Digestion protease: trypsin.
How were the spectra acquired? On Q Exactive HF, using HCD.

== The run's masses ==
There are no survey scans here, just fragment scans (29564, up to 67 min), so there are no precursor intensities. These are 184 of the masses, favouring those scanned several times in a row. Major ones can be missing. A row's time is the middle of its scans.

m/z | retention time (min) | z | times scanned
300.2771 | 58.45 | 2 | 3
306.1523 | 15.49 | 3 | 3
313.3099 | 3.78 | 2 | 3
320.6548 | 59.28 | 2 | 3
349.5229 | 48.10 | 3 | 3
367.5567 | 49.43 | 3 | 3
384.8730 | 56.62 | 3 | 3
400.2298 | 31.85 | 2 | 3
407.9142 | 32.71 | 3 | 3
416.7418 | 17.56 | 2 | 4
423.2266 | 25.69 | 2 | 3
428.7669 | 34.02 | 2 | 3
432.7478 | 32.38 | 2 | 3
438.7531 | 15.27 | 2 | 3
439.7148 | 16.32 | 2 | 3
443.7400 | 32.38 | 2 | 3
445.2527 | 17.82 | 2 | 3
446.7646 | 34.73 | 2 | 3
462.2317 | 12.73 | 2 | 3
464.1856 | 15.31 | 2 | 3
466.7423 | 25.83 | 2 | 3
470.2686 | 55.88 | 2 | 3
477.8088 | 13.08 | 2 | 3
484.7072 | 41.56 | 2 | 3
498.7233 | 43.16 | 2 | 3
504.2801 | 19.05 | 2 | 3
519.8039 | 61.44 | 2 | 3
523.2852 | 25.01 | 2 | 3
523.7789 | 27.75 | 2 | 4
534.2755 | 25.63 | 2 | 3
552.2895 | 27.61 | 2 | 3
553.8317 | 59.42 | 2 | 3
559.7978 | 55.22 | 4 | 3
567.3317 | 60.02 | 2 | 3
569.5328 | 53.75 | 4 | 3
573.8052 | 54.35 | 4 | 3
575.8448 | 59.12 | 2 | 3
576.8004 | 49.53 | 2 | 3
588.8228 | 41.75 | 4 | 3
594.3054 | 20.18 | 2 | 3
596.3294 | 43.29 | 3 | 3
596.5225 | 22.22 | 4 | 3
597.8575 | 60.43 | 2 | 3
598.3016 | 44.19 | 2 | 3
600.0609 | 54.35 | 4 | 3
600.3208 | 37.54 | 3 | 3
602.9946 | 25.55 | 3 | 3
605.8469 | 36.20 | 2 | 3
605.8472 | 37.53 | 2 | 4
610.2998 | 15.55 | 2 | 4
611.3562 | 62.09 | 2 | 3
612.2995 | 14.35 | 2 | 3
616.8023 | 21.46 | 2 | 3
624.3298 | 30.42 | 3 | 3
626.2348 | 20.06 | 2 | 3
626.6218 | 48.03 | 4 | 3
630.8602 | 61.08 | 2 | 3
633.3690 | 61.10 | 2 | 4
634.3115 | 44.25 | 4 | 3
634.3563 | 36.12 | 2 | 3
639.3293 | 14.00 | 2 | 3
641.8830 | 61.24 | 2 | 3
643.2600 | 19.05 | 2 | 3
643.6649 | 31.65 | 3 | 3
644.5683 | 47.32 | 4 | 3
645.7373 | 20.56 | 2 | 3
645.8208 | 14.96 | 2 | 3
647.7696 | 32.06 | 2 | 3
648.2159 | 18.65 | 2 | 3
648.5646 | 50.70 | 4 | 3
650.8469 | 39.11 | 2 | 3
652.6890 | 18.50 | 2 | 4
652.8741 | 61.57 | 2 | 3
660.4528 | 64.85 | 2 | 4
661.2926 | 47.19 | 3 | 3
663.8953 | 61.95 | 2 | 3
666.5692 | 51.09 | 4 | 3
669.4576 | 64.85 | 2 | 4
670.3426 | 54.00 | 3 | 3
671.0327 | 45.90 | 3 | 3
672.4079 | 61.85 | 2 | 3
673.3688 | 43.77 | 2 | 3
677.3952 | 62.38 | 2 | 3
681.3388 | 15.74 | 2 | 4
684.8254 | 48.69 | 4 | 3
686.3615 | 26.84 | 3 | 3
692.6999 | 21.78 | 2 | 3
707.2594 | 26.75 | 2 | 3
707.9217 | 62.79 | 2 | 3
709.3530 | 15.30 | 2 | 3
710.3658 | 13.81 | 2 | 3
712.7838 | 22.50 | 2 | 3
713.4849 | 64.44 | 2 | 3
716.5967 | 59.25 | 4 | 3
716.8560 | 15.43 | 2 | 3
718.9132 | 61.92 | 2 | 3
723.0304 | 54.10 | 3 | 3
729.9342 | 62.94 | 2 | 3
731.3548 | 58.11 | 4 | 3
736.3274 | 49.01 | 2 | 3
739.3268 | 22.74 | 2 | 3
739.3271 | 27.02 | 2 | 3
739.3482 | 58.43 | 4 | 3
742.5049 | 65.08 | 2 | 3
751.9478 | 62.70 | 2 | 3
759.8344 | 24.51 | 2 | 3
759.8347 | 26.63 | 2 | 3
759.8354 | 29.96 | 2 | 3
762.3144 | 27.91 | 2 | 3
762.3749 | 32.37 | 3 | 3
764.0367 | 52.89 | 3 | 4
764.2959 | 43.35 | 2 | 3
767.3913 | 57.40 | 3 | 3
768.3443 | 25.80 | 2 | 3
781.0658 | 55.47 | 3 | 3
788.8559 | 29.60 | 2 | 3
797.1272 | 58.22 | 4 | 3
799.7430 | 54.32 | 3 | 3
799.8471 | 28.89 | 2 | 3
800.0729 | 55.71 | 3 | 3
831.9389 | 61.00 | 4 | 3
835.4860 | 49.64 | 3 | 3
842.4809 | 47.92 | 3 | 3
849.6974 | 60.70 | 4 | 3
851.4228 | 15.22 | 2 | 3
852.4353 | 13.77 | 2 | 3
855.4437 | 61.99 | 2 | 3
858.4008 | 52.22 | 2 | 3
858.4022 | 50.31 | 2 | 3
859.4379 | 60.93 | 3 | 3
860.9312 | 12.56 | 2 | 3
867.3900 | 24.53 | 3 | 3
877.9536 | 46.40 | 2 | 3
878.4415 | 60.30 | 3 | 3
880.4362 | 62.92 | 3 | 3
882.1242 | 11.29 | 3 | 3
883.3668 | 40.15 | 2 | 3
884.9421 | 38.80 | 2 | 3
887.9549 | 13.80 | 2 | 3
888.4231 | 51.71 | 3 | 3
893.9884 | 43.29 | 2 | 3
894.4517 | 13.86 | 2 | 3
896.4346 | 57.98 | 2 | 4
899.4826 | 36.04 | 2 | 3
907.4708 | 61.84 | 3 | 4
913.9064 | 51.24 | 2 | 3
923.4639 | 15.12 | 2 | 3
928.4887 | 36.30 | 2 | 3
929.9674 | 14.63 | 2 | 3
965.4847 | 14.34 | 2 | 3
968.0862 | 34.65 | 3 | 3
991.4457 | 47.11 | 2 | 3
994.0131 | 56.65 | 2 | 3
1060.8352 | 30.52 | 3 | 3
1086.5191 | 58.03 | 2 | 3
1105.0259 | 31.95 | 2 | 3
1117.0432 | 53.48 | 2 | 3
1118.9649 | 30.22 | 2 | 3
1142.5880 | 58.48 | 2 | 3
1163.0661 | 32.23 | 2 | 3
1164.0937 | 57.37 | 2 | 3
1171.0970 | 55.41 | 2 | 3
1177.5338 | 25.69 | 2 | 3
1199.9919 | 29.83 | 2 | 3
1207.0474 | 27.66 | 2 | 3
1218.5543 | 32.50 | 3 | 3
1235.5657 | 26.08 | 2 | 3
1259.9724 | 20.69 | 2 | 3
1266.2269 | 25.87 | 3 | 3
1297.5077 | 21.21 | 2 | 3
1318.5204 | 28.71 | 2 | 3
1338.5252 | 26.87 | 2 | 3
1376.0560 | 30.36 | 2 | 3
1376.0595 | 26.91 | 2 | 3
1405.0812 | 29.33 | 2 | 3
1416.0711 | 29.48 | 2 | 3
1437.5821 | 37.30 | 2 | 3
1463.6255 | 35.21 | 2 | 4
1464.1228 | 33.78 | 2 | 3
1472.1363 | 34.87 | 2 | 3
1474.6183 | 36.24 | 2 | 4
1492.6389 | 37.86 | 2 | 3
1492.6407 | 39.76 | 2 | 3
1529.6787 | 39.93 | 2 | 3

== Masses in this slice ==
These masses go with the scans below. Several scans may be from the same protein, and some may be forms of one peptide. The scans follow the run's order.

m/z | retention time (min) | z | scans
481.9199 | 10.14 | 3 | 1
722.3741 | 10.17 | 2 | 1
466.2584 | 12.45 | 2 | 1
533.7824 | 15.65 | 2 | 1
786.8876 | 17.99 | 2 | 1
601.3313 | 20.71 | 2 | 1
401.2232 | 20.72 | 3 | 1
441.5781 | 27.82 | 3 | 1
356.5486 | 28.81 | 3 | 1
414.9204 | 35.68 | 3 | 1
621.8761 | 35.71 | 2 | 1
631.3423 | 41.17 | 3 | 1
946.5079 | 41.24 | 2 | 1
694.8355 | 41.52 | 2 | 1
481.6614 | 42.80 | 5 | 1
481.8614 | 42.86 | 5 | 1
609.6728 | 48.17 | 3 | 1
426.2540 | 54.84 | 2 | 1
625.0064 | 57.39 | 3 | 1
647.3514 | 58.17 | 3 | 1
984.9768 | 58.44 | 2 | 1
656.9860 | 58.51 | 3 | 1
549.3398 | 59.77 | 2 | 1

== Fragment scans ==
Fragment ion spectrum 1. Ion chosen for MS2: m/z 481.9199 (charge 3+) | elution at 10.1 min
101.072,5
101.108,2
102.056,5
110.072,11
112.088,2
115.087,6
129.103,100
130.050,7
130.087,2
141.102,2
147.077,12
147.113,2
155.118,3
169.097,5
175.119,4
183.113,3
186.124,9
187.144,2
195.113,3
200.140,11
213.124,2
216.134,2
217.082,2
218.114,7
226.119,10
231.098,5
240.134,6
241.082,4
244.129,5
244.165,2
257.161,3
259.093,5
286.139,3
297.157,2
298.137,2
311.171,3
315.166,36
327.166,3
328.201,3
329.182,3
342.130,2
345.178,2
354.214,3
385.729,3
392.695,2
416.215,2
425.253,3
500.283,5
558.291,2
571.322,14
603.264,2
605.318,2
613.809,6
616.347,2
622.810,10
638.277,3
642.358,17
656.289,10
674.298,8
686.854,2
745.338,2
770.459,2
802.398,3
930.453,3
Annotation:
- 147.077: y1 +Q
- 218.114: y2 +A
- 315.166: y3 +P
- 500.283: y5 +GK
- 571.322: y6 +A
- 642.358: y7 +A
- 770.459: y8 +K
- 385.729: y8^2
- 558.291: y11^2 +ETD
- 622.810: y12^2 +E
- 686.854: y13^2 +K
- 200.140: b2 +AK
- 329.182: b3 +E
- 674.298: b6 +ETD
- 802.398: b7 +K
- 130.050: y1-NH3
- 297.157: y3-H2O
- 298.137: y3-NH3
- 425.253: y4-H2O
- 613.809: y12-H2O^2
- 183.113: b2-NH3
- 311.171: b3-H2O
- 656.289: b6-H2O
- 392.695: b7-H2O^2
- 605.318: b12-NH3^2
- 141.102: internal PA-CO
- 169.097: internal PA
- 186.124: internal GK
- 216.134: internal DK-CO
- 217.082: internal TD
- 231.098: internal ET
- 241.082: internal EE-H2O
- 244.129: internal DK
- 257.161: internal AGK
- 259.093: internal EE
- 327.166: internal TDK-H2O
- 328.201: internal KAAG
- 345.178: internal TDK
- 354.214: internal AGKP
- 416.215: internal TDKA
- 101.072: imm. Q
- 101.108: imm. K
- 102.056: imm. E
Peptide: AKEETDKAAGKPAQ (99%)

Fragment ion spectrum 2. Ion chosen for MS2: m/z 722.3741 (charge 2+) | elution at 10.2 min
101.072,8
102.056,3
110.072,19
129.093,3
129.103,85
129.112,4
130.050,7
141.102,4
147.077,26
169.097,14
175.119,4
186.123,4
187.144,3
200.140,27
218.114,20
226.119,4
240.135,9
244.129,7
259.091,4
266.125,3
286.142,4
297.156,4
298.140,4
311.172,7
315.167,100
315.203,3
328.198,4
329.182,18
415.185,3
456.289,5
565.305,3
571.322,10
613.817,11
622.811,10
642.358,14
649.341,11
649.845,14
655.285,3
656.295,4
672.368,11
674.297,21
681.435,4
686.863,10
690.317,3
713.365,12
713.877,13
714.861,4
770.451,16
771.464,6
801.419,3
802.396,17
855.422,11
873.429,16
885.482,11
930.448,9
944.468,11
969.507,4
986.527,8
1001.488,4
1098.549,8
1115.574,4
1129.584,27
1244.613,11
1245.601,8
The same neutral mass as scan 1, in a different charge state and at about the same time. Recurring here: that scan's y1, y2, y3, y6, y7, y8, y12^2 and y13^2.
Annotation:
- 147.077: y1 +Q
- 218.114: y2 +A
- 315.167: y3 +P
- 571.322: y6 +AGK
- 642.358: y7 +A
- 770.451: y8 +K
- 885.482: y9 +D
- 986.527: y10 +T
- 1115.574: y11 +E
- 1244.613: y12 +E
- 622.811: y12^2
- 686.863: y13^2 +K
- 200.140: b2 +AK
- 329.182: b3 +E
- 674.297: b6 +ETD
- 802.396: b7 +K
- 873.429: b8 +A
- 944.468: b9 +A
- 1001.488: b10 +G
- 1129.584: b11 +K
- 613.817: b12^2 +P
- 649.341: b13^2 +A
- 130.050: y1-NH3
- 297.156: y3-H2O
- 298.140: y3-NH3
- 969.507: y10-NH3
- 1098.549: y11-NH3
- 311.172: b3-H2O
- 656.295: b6-H2O
- 855.422: b8-H2O
- 713.365: p-H2O^2
- 141.102: internal PA-CO
- 169.097: internal PA
- 186.123: internal GK
- 244.129: internal DK
- 259.091: internal EE
- 328.198: internal KAAG
- 101.072: imm. Q
- 102.056: imm. E
- 649.845: b13^2 M+1
Peptide: AKEETDKAAGKPAQ (99%)

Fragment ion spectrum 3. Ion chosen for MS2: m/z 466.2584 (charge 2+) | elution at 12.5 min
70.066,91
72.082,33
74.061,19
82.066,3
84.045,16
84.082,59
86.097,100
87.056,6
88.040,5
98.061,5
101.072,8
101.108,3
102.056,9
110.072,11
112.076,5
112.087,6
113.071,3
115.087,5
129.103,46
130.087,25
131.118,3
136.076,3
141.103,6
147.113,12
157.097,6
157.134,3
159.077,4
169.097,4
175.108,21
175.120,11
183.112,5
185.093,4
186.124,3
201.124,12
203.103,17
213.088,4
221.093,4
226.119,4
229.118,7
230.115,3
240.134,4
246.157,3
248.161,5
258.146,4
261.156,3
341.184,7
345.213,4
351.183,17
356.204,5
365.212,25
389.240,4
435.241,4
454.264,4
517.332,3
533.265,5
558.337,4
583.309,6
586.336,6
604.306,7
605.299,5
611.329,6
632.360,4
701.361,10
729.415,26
Annotation:
- 147.113: y1 +K
- 389.240: y3 +LE
- 517.332: y4 +K
- 632.360: y5 +D
- 729.415: y6 +P
- 365.212: y6^2
- 203.103: b2 +TT
- 129.103: y1-H2O
- 130.087: y1-NH3
- 258.146: y2-H2O
- 356.204: y6-H2O^2
- 185.093: b2-H2O
- 74.061: a1
- 175.108: a2
- 213.088: internal PD
- 341.184: internal PDK
- 454.264: internal PDKL
- 583.309: internal PDKLE
- 70.066: imm. P
- 84.045: imm. E-H2O
- 84.082: imm. K-NH3
- 86.097: imm. L/I
- 88.040: imm. D
- 101.108: imm. K
- 102.056: imm. E
Peptide: TTPDKLEK (99%)

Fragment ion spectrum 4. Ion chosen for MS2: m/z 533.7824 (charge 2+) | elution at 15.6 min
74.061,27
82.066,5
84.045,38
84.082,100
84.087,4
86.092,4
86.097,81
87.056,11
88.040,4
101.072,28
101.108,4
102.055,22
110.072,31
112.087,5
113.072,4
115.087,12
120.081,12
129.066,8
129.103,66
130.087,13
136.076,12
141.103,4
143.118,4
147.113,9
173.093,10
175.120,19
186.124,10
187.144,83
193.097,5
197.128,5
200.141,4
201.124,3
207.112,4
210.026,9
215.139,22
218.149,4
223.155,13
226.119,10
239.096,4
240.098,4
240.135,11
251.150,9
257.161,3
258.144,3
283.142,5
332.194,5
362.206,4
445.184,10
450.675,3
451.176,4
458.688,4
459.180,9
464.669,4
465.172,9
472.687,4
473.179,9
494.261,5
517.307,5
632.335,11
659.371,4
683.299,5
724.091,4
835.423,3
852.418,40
Annotation:
- 147.113: y1 +K
- 332.194: y3 +GQ
- 517.307: y5 +GK
- 632.335: y6 +D
- 852.418: y8 +GY
- 215.139: b2 +TL
- 129.103: y1-H2O
- 130.087: y1-NH3
- 257.161: y2-H2O
- 258.144: y2-NH3
- 197.128: b2-H2O
- 74.061: a1
- 187.144: a2
- 84.045: imm. Q-NH3
- 84.082: imm. K-NH3
- 86.097: imm. L/I
- 88.040: imm. D
- 101.072: imm. Q
- 101.108: imm. K
- 136.076: imm. Y
Peptide: TLGYDGKGQK (99%)

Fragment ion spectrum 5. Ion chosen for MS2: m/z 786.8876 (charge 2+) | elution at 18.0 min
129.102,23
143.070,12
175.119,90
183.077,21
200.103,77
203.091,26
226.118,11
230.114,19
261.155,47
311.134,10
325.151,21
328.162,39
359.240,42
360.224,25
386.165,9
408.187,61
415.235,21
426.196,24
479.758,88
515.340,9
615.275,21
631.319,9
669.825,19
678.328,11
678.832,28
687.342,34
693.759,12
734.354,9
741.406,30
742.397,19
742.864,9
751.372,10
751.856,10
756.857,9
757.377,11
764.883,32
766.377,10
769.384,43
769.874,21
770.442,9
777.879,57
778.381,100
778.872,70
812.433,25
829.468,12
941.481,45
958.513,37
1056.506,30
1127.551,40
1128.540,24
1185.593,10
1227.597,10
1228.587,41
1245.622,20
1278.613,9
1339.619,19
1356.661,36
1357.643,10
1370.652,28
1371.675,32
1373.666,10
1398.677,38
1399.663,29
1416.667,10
Annotation:
- 175.119: y1 +R
- 359.240: y3 +AL
- 515.340: y4 +R
- 829.468: y7 +ANE
- 415.235: y7^2
- 958.513: y8 +E
- 479.758: y8^2
- 1245.622: y11 +TAD
- 1373.666: y12 +Q
- 687.342: y12^2
- 751.372: y13^2 +Q
- 200.103: b2 +AQ
- 328.162: b3 +Q
- 615.275: b6 +TAD
- 1398.677: b13
- 741.406: y6-NH3
- 812.433: y7-NH3
- 941.481: y8-NH3
- 1056.506: y9-NH3
- 1127.551: y10-NH3
- 1227.597: y11-H2O
- 1228.587: y11-NH3
- 1356.661: y12-NH3
- 678.832: y12-NH3^2
- 742.864: y13-NH3^2
- 183.077: b2-NH3
- 311.134: b3-NH3
- 777.879: p-H2O^2
- 778.381: p-NH3^2
- 230.114: internal QT
Peptide: AQQTADEANERALR (99%)

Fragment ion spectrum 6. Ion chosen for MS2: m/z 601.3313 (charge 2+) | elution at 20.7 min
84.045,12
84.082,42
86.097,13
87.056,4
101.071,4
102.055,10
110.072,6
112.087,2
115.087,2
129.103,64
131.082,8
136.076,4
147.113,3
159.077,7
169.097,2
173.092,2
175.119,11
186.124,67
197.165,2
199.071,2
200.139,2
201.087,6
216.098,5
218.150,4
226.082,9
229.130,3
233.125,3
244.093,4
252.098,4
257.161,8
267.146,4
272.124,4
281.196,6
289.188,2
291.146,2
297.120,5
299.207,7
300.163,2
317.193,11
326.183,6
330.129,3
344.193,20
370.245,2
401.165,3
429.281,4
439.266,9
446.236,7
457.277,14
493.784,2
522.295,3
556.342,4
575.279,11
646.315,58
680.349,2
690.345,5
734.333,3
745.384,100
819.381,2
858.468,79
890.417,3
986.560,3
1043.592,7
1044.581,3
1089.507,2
Annotation:
- 175.119: y1 +R
- 317.193: y3 +AA
- 446.236: y4 +E
- 575.279: y5 +E
- 646.315: y6 +A
- 745.384: y7 +V
- 858.468: y8 +I
- 986.560: y9 +K
- 493.784: y9^2
- 1043.592: y10 +G
- 522.295: y10^2
- 159.077: b2 +SA
- 216.098: b3 +G
- 344.193: b4 +K
- 457.277: b5 +I
- 556.342: b6 +V
- 229.130: y2-NH3
- 326.183: b4-H2O
- 439.266: b5-H2O
- 131.082: a2
- 429.281: a5
- 173.092: internal AE-CO
- 186.124: internal GK
- 201.087: internal AE
- 257.161: internal AGK
- 272.124: internal EAA
- 299.207: internal GKI
- 330.129: internal AEE
- 370.245: internal AGKI
- 401.165: internal AEEA
- 84.045: imm. E-H2O
- 84.082: imm. K-NH3
- 86.097: imm. L/I
- 102.055: imm. E
- 112.087: imm. R-NH3
Peptide: SAGKIVAEEAAR (99%)

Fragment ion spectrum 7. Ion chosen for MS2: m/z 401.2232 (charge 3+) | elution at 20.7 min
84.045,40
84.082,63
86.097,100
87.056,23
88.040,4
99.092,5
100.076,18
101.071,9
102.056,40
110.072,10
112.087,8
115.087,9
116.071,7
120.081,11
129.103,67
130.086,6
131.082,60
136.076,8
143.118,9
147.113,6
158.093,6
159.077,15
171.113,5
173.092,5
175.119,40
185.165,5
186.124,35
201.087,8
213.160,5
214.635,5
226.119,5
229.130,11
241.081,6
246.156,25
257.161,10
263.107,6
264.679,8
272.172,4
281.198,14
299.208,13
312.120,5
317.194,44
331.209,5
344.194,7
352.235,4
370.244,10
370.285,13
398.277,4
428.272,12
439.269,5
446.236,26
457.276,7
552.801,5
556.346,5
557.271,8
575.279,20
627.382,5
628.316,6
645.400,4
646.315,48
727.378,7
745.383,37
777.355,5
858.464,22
The same neutral mass as scan 6, at another charge and at about the same time. Recurring here: scan 6's b6, y1, y3, y4, y5, y6, y7 and y8.
Annotation:
- 175.119: y1 +R
- 246.156: y2 +A
- 317.194: y3 +A
- 446.236: y4 +E
- 575.279: y5 +E
- 646.315: y6 +A
- 745.383: y7 +V
- 858.464: y8 +I
- 159.077: b2 +SA
- 344.194: b4 +GK
- 457.276: b5 +I
- 556.346: b6 +V
- 627.382: b7 +A
- 158.093: y1-NH3
- 229.130: y2-NH3
- 557.271: y5-H2O
- 727.378: y7-H2O
- 439.269: b5-H2O
- 131.082: a2
- 143.118: internal VA-CO
- 171.113: internal VA
- 173.092: internal AE-CO
- 185.165: internal IV-CO
- 186.124: internal GK
- 201.087: internal AE
- 213.160: internal IV
- 257.161: internal AGK
- 299.208: internal GKI
- 370.244: internal AGKI
- 398.277: internal GKIV
- 84.045: imm. E-H2O
- 84.082: imm. K-NH3
- 86.097: imm. L/I
- 102.056: imm. E
- 112.087: imm. R-NH3
Peptide: SAGKIVAEEAAR (99%)

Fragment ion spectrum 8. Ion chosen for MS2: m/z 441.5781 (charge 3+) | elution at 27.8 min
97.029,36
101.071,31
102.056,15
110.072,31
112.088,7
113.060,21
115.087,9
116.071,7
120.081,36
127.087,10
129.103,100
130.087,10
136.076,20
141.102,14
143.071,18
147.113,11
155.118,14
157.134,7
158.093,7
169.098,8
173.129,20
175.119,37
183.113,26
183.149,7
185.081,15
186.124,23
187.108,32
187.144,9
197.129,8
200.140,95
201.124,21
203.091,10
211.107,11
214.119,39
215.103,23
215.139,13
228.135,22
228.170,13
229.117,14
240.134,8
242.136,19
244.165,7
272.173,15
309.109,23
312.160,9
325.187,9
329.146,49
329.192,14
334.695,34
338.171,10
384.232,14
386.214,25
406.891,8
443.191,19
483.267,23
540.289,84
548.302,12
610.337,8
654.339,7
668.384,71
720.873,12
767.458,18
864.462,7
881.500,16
Annotation:
- 175.119: y1 +R
- 329.192: y3 +PG
- 386.214: y4 +G
- 483.267: y5 +P
- 242.136: y5^2
- 540.289: y6 +G
- 668.384: y7 +K
- 334.695: y7^2
- 767.458: y8 +V
- 384.232: y8^2
- 881.500: y9 +N
- 548.302: y11^2 +DV
- 228.135: b2 +NL
- 158.093: y1-NH3
- 864.462: y9-NH3
- 211.107: b2-NH3
- 200.140: a2
- 329.146: internal DVN
- 112.088: imm. R-NH3
Peptide: NLDVNVKGPGPGR (99%)

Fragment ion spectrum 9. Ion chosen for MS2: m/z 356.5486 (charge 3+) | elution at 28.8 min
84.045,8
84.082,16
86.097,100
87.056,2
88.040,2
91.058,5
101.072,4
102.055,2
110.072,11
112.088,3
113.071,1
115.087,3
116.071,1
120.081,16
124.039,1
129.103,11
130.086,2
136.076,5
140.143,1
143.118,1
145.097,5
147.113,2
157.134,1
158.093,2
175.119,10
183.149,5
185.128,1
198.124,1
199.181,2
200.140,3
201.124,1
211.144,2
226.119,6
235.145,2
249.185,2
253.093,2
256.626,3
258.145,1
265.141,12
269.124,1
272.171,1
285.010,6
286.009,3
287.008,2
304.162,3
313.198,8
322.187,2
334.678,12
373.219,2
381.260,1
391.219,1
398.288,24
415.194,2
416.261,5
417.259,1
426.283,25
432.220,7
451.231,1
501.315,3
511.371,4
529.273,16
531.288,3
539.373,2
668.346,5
Annotation:
- 175.119: y1 +R
- 304.162: y2 +E
- 432.220: y3 +Q
- 529.273: y4 +P
- 265.141: y4^2
- 313.198: b3 +RVG
- 426.283: b4 +L
- 158.093: y1-NH3
- 415.194: y3-NH3
- 256.626: y4-NH3^2
- 398.288: a4
- 183.149: internal LP-CO
- 198.124: internal PQ-CO
- 211.144: internal LP
- 226.119: internal PQ
- 84.045: imm. E-H2O
- 86.097: imm. L/I
- 101.072: imm. Q
- 102.055: imm. E
- 112.088: imm. R-NH3
Peptide: RVGLLPQER (99%)

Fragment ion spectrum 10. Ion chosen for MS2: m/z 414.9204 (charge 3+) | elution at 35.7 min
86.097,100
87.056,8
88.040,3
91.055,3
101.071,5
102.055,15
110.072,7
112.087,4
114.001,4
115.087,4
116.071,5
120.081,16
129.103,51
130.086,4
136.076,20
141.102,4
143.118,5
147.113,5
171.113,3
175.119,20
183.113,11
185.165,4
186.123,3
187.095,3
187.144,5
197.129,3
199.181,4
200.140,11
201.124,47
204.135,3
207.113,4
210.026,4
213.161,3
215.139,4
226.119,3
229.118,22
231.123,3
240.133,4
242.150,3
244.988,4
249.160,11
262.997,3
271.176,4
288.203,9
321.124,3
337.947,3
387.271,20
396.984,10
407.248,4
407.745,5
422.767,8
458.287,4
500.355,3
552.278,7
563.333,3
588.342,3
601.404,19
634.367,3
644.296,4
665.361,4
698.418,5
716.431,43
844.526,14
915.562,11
Annotation:
- 175.119: y1 +R
- 288.203: y2 +L
- 387.271: y3 +V
- 500.355: y4 +I
- 601.404: y5 +T
- 716.431: y6 +D
- 844.526: y7 +K
- 422.767: y7^2
- 915.562: y8 +A
- 458.287: y8^2
- 229.118: b2 +VE
- 271.176: y2-NH3
- 698.418: y6-H2O
- 563.333: y10-H2O^2
- 201.124: a2
- 143.118: internal VA-CO
- 171.113: internal VA
- 185.165: internal IV-CO
- 187.144: internal TI-CO
- 197.129: internal TI-H2O
- 200.140: internal AK
- 213.161: internal IV
- 215.139: internal TI
- 86.097: imm. L/I
- 88.040: imm. D
- 102.055: imm. E
- 112.087: imm. R-NH3
Peptide: VEVAKDTIVLR (99%)

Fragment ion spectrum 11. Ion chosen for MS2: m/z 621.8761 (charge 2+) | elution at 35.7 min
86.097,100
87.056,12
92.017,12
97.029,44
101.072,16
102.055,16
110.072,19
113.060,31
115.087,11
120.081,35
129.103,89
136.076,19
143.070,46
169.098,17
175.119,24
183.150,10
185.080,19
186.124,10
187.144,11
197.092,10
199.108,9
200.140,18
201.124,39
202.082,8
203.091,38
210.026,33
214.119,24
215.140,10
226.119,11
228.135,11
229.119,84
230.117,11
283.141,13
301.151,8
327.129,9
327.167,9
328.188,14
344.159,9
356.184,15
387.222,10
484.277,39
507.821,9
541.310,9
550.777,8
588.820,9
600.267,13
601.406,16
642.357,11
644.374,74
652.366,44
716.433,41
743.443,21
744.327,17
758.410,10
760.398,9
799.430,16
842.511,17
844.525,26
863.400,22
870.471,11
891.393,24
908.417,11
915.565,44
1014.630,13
The same neutral mass as scan 10, in a different charge state and at about the same time. The peaks in common include scan 10's b2, y1, y5, y6, y7 and y8.
Annotation:
- 175.119: y1 +R
- 601.406: y5
- 716.433: y6 +D
- 844.525: y7 +K
- 915.565: y8 +A
- 1014.630: y9 +V
- 507.821: y9^2
- 229.119: b2 +VE
- 328.188: b3 +V
- 201.124: a2
- 86.097: imm. L/I
- 102.055: imm. E
Peptide: VEVAKDTIVLR (99%)

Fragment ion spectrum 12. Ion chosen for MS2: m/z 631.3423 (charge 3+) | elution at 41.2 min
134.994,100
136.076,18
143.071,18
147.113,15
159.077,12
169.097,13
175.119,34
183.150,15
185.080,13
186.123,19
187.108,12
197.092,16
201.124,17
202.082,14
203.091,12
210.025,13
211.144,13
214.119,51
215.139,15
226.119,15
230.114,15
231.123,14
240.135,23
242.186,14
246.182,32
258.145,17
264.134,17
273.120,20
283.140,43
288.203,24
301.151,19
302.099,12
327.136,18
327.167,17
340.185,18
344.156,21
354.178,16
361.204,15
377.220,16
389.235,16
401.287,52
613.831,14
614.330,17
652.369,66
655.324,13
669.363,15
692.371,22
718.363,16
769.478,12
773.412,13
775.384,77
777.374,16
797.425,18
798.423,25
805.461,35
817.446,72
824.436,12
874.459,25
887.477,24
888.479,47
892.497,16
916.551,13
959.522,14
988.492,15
Annotation:
- 147.113: y1 +K
- 246.182: y2 +V
- 361.204: y3 +D
- 718.363: y6 +DEI
- 775.384: y7 +G
- 874.459: y8 +V
- 988.492: y9 +N
- 242.186: b2 +IK
- 692.371: b6
- 805.461: b7 +I
Peptide: IKHPSEIVNVGDEIDVK (99%)

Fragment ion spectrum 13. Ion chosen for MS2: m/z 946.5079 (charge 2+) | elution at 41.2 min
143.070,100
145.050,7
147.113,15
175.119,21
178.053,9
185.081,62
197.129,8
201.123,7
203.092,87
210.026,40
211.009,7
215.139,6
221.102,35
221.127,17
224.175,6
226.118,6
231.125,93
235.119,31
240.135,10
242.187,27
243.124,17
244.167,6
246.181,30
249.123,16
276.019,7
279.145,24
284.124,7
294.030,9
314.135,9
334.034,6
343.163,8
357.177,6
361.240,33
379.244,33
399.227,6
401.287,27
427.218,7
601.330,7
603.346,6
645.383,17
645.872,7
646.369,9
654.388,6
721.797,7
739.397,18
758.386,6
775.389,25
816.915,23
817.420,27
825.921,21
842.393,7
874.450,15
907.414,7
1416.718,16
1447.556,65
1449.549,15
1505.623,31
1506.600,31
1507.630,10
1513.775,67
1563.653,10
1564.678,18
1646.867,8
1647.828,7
The same neutral mass as scan 12, in a different charge state and at about the same time. Recurring here: that scan's b2, y1, y2, y7 and y8.
Annotation:
- 147.113: y1 +K
- 246.181: y2 +V
- 775.389: y7
- 874.450: y8 +V
- 1416.718: y13
- 1513.775: y14 +P
- 825.921: y15^2 +H
- 242.187: b2 +IK
- 379.244: b3 +H
- 816.915: y15-H2O^2
- 224.175: b2-H2O
- 361.240: b3-H2O
- 314.135: internal PSE
- 427.218: internal PSEI
- 817.420: y15-H2O^2 M+1
Peptide: IKHPSEIVNVGDEIDVK (99%)

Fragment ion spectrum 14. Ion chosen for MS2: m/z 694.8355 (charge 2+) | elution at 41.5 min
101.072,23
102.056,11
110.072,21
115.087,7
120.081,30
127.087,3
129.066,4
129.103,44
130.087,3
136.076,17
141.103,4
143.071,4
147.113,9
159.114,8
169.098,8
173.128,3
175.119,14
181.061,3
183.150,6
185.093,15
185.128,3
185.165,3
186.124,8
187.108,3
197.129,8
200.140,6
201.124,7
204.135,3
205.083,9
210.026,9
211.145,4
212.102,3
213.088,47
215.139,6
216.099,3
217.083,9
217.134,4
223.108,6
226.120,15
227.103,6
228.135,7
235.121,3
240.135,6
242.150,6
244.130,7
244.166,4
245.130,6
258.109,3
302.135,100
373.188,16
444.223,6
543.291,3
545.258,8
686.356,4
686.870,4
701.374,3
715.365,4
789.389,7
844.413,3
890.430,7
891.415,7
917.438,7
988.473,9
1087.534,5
Annotation:
- 205.083: y2 +DA
- 302.135: y3 +P
- 217.083: b2 +TD
- 545.258: b5 +KEA
- 917.438: b8 +PFQ
- 988.473: b9 +A
- 373.188: internal PFQ
- 444.223: internal APFQ
- 543.291: internal PFQAV
- 101.072: imm. Q
- 102.056: imm. E
- 120.081: imm. F
Peptide: TDKEAPFQAVPDA (99%)

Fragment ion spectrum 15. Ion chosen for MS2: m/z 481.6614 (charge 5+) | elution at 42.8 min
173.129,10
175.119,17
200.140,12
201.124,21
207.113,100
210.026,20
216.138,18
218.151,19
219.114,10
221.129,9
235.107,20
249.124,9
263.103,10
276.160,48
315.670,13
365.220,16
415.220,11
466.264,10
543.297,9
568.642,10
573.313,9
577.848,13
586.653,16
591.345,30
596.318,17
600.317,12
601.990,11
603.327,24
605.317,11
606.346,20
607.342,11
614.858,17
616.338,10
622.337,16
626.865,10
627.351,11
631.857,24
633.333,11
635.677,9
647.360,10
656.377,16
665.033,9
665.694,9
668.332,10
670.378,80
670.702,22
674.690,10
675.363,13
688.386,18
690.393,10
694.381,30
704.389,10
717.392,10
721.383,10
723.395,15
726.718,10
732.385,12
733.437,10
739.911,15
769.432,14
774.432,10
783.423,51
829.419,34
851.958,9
Annotation:
- 218.151: y2 +AK
- 365.220: y3 +F
- 466.264: y4 +T
- 603.327: y5 +H
- 829.419: y7 +PE
- 415.220: y7^2
- 670.702: y18^3
- 694.381: y19^3 +A
- 235.107: b2 +AY
- 723.395: b14^2
- 200.140: y2-H2O
- 201.124: y2-NH3
- 207.113: a2
Peptide: AYSAADVVRLRGSVQPEHTFAK picked at isotope +2 (90%)

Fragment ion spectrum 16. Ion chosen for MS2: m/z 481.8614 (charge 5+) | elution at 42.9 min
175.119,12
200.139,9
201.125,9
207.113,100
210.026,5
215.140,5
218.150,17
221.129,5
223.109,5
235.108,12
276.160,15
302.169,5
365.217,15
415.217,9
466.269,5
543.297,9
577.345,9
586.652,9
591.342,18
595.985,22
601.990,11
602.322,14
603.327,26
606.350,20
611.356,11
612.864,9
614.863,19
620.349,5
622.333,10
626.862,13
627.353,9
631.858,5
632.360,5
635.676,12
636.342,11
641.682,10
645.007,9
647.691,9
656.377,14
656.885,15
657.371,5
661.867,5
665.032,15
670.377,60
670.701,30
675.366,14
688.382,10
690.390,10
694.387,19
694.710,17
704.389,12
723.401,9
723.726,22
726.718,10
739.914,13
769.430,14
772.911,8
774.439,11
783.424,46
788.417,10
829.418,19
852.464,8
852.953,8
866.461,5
Annotation:
- 218.150: y2 +AK
- 365.217: y3 +F
- 466.269: y4 +T
- 603.327: y5 +H
- 302.169: y5^2
- 829.418: y7 +PE
- 415.217: y7^2
- 670.701: y18^3
- 694.387: y19^3 +A
- 235.108: b2 +AY
- 723.401: b14^2
- 200.139: y2-H2O
- 201.125: y2-NH3
- 207.113: a2
Peptide: AYSAADVVRLRGSVQPEHTFAK picked at isotope +3 (90%)

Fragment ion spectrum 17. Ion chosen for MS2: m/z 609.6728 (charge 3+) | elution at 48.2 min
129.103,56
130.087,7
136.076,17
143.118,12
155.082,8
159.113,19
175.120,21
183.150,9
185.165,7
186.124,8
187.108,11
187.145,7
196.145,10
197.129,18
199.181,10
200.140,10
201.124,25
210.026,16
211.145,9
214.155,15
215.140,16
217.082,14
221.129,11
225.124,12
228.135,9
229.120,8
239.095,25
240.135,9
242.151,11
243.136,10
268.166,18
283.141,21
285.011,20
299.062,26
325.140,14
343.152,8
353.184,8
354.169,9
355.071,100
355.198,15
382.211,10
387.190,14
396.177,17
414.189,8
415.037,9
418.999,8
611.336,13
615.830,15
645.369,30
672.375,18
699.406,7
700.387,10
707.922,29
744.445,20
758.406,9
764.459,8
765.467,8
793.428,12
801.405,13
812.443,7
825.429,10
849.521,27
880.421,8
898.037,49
Annotation:
- 175.120: y1 +R
- 645.369: y5
- 744.445: y6 +V
- 615.830: y11^2
- 672.375: y12^2 +I
- 793.428: y14^2 +EL
- 242.151: b2 +QI
- 225.124: b2-NH3
- 353.184: b3-H2O
- 354.169: b3-NH3
- 214.155: a2
Peptide: QIELIEDGGKVIQQTR (90%)

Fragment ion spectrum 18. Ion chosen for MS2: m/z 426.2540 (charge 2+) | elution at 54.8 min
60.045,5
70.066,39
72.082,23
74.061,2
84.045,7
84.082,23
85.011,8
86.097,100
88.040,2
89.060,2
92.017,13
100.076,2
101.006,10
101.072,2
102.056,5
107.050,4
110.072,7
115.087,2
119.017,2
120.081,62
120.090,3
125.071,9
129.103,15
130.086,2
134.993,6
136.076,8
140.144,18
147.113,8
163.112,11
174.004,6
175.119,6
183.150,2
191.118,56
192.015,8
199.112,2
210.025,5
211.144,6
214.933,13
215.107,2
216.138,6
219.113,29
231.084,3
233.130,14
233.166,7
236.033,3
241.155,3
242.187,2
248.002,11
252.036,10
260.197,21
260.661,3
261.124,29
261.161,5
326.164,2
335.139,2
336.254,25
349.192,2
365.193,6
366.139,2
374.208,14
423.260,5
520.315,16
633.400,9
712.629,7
Annotation:
- 147.113: y1 +K
- 260.197: y2 +L
- 423.260: y3 +Y
- 520.315: y4 +P
- 260.661: y4^2
- 633.400: y5 +L
- 219.113: b2 +AF
- 129.103: y1-H2O
- 130.086: y1-NH3
- 242.187: y2-H2O
- 191.118: a2
- 183.150: internal LP-CO
- 211.144: internal LP
- 233.130: internal PY-CO
- 233.166: internal FL-CO
- 261.124: internal PY
- 261.161: internal FL
- 374.208: internal LPY
- 70.066: imm. P
- 84.082: imm. K-NH3
- 86.097: imm. L/I
- 120.081: imm. F
- 136.076: imm. Y
Peptide: AFLPYLK (90%); alternatively AFIPYLK (5%)
I/L variants: identical fragment masses.

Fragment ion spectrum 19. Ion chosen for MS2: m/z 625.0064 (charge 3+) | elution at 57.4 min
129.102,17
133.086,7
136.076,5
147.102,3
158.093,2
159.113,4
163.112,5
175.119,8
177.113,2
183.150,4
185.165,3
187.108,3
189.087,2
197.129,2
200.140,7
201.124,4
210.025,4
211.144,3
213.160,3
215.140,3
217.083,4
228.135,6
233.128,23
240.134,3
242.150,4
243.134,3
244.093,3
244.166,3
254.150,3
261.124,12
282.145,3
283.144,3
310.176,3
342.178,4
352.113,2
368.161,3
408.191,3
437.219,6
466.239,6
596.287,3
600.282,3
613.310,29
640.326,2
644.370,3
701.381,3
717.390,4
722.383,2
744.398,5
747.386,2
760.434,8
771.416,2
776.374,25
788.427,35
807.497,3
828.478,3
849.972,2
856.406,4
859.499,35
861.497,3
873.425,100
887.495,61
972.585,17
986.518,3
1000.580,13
Annotation:
- 175.119: y1 +R
- 466.239: y4 +GYA
- 613.310: y5 +F
- 776.374: y6 +Y
- 873.425: y7 +P
- 437.219: y7^2
- 986.518: y8 +I
- 849.972: y15^2
- 717.390: b7
- 788.427: b8 +A
- 887.495: b9 +V
- 1000.580: b10 +I
- 158.093: y1-NH3
- 596.287: y5-NH3
- 856.406: y7-NH3
- 760.434: a8
- 859.499: a9
- 972.585: a10
- 183.150: internal IP-CO
- 185.165: internal VI-CO
- 197.129: internal IT-H2O
- 211.144: internal IP
- 213.160: internal VI
- 215.140: internal IT
- 233.128: internal PY-CO
- 261.124: internal PY
- 368.161: internal YFG
- 408.191: internal PYF
- 136.076: imm. Y
Peptide: SSATRITAVIPYFGYAR (99%)

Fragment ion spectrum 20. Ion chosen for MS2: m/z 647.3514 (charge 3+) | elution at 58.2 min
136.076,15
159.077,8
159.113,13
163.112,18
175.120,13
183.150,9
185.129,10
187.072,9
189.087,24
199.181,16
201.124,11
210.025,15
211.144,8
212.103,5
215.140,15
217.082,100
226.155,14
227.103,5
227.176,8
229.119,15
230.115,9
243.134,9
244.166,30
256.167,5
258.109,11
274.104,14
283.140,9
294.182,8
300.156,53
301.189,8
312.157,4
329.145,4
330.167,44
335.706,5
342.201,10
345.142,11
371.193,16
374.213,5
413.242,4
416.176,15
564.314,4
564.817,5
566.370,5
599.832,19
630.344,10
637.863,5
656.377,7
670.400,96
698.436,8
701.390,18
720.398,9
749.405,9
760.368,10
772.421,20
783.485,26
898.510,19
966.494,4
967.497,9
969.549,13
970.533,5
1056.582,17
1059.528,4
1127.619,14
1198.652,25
Annotation:
- 175.120: y1 +R
- 374.213: y4 +AAG
- 670.400: y7 +PKA
- 335.706: y7^2
- 783.485: y8 +I
- 898.510: y9 +D
- 969.549: y10 +A
- 1056.582: y11 +S
- 1127.619: y12 +A
- 564.314: y12^2
- 1198.652: y13 +A
- 599.832: y13^2
- 656.377: y14^2 +I
- 749.405: y16^2 +DA
- 217.082: b2 +SE
- 330.167: b3 +L
- 312.157: b3-H2O
- 189.087: a2
- 970.533: p^2
- 159.077: internal AS
- 183.150: internal IP-CO
- 185.129: internal AI
- 187.072: internal DA
- 199.181: internal LI-CO
- 201.124: internal ID-CO
- 211.144: internal IP
- 212.103: internal AAS-H2O
- 215.140: internal EL-CO
- 226.155: internal PK
- 227.176: internal LI
- 229.119: internal ID
- 230.115: internal AAS
- 243.134: internal EL
- 256.167: internal AIA
- 274.104: internal SAD
- 300.156: internal IDA
- 342.201: internal LID
- 345.142: internal ASAD
- 371.193: internal DAIA
- 413.242: internal LIDA
- 564.817: y12^2 M+1
Peptide: SELIDAIAASADIPKAAAGR (99%)

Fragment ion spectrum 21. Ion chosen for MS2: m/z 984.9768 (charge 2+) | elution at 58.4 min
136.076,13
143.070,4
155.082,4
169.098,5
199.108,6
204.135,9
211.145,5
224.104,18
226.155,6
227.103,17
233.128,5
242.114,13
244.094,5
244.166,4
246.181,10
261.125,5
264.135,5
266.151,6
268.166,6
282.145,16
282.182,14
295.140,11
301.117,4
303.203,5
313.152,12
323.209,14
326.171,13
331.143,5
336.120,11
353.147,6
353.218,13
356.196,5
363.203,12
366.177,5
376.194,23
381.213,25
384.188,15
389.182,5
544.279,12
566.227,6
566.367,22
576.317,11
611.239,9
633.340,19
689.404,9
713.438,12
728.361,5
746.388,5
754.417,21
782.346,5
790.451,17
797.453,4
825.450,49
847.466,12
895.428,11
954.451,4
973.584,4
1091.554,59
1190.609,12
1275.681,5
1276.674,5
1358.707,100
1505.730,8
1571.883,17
Annotation:
- 376.194: y3 +NSR
- 782.346: y6 +QYD
- 895.428: y7 +L
- 1091.554: y9 +PV
- 1190.609: y10 +V
- 1358.707: y12 +PA
- 336.120: b3 +YGD
- 611.239: b5 +QF
- 268.166: internal PAV
- 301.117: internal GDQ
- 136.076: imm. Y
Peptide: YGDQFPAVPVLQYDNSR (90%)

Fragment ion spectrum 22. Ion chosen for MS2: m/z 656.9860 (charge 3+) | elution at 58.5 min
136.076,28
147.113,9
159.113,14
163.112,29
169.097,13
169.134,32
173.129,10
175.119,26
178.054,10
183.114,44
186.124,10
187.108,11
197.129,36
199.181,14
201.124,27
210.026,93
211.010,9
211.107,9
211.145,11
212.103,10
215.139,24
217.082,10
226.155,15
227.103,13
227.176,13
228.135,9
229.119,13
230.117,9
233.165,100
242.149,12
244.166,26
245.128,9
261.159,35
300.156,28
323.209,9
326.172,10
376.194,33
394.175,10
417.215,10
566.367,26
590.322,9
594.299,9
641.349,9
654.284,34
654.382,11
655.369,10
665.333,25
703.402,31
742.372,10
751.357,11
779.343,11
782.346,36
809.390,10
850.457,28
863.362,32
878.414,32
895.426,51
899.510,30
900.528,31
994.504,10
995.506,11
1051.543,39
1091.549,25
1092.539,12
The same neutral mass as scan 21, in a different charge state and at about the same time. Recurring here: that scan's y3, y6, y7 and y9.
Annotation:
- 175.119: y1 +R
- 376.194: y3 +NS
- 654.284: y5 +YD
- 782.346: y6 +Q
- 895.426: y7 +L
- 994.504: y8 +V
- 1091.549: y9 +P
- 779.343: b7
- 878.414: b8 +V
- 245.128: y2-NH3
- 136.076: imm. Y
- 995.506: y8 M+1
Peptide: YGDQFPAVPVLQYDNSR (99%)

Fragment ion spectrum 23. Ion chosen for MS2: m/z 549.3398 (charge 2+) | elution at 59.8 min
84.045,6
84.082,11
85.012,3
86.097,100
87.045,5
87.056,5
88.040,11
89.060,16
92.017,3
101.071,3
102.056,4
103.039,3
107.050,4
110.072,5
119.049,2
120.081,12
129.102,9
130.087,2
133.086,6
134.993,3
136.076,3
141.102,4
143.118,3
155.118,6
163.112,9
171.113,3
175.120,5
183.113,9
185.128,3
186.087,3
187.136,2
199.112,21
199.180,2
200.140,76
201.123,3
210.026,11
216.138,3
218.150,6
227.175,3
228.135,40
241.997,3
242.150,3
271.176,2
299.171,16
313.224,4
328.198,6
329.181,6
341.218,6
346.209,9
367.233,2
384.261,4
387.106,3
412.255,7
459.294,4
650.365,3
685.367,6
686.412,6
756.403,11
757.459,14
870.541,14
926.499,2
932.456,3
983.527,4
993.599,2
Annotation:
- 218.150: y2 +AK
- 346.209: y3 +Q
- 459.294: y4 +L
- 686.412: y6 +NL
- 757.459: y7 +A
- 870.541: y8 +I
- 228.135: b2 +NI
- 341.218: b3 +I
- 412.255: b4 +A
- 129.102: y1-H2O
- 130.087: y1-NH3
- 201.123: y2-NH3
- 328.198: y3-H2O
- 329.181: y3-NH3
- 87.056: a1
- 200.140: a2
- 313.224: a3
- 384.261: a4
- 185.128: internal IA
- 186.087: internal AN
- 199.180: internal II-CO
- 227.175: internal II
- 242.150: internal LQ
- 299.171: internal IAN
- 84.045: imm. Q-NH3
- 84.082: imm. K-NH3
- 86.097: imm. L/I
- 101.071: imm. Q
Peptide: NIIANLLQAK (99%)

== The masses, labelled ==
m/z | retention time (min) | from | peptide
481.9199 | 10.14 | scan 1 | AKEETDKAAGKPAQ
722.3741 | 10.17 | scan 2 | AKEETDKAAGKPAQ
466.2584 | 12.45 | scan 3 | TTPDKLEK
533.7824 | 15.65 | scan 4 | TLGYDGKGQK
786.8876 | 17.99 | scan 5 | AQQTADEANERALR
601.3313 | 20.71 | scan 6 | SAGKIVAEEAAR
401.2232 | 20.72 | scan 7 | SAGKIVAEEAAR
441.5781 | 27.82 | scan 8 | NLDVNVKGPGPGR
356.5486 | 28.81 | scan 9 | RVGLLPQER
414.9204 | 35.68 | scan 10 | VEVAKDTIVLR
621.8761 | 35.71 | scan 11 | VEVAKDTIVLR
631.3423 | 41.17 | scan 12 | IKHPSEIVNVGDEIDVK
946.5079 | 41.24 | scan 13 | IKHPSEIVNVGDEIDVK
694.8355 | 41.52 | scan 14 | TDKEAPFQAVPDA
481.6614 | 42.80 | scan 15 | AYSAADVVRLRGSVQPEHTFAK picked at isotope +2
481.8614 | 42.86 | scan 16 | AYSAADVVRLRGSVQPEHTFAK picked at isotope +3
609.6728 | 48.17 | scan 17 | QIELIEDGGKVIQQTR
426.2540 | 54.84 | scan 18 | AFLPYLK
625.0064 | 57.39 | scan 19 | SSATRITAVIPYFGYAR
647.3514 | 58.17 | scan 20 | SELIDAIAASADIPKAAAGR
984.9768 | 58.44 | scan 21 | YGDQFPAVPVLQYDNSR
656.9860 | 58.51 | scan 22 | YGDQFPAVPVLQYDNSR
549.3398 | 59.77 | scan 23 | NIIANLLQAK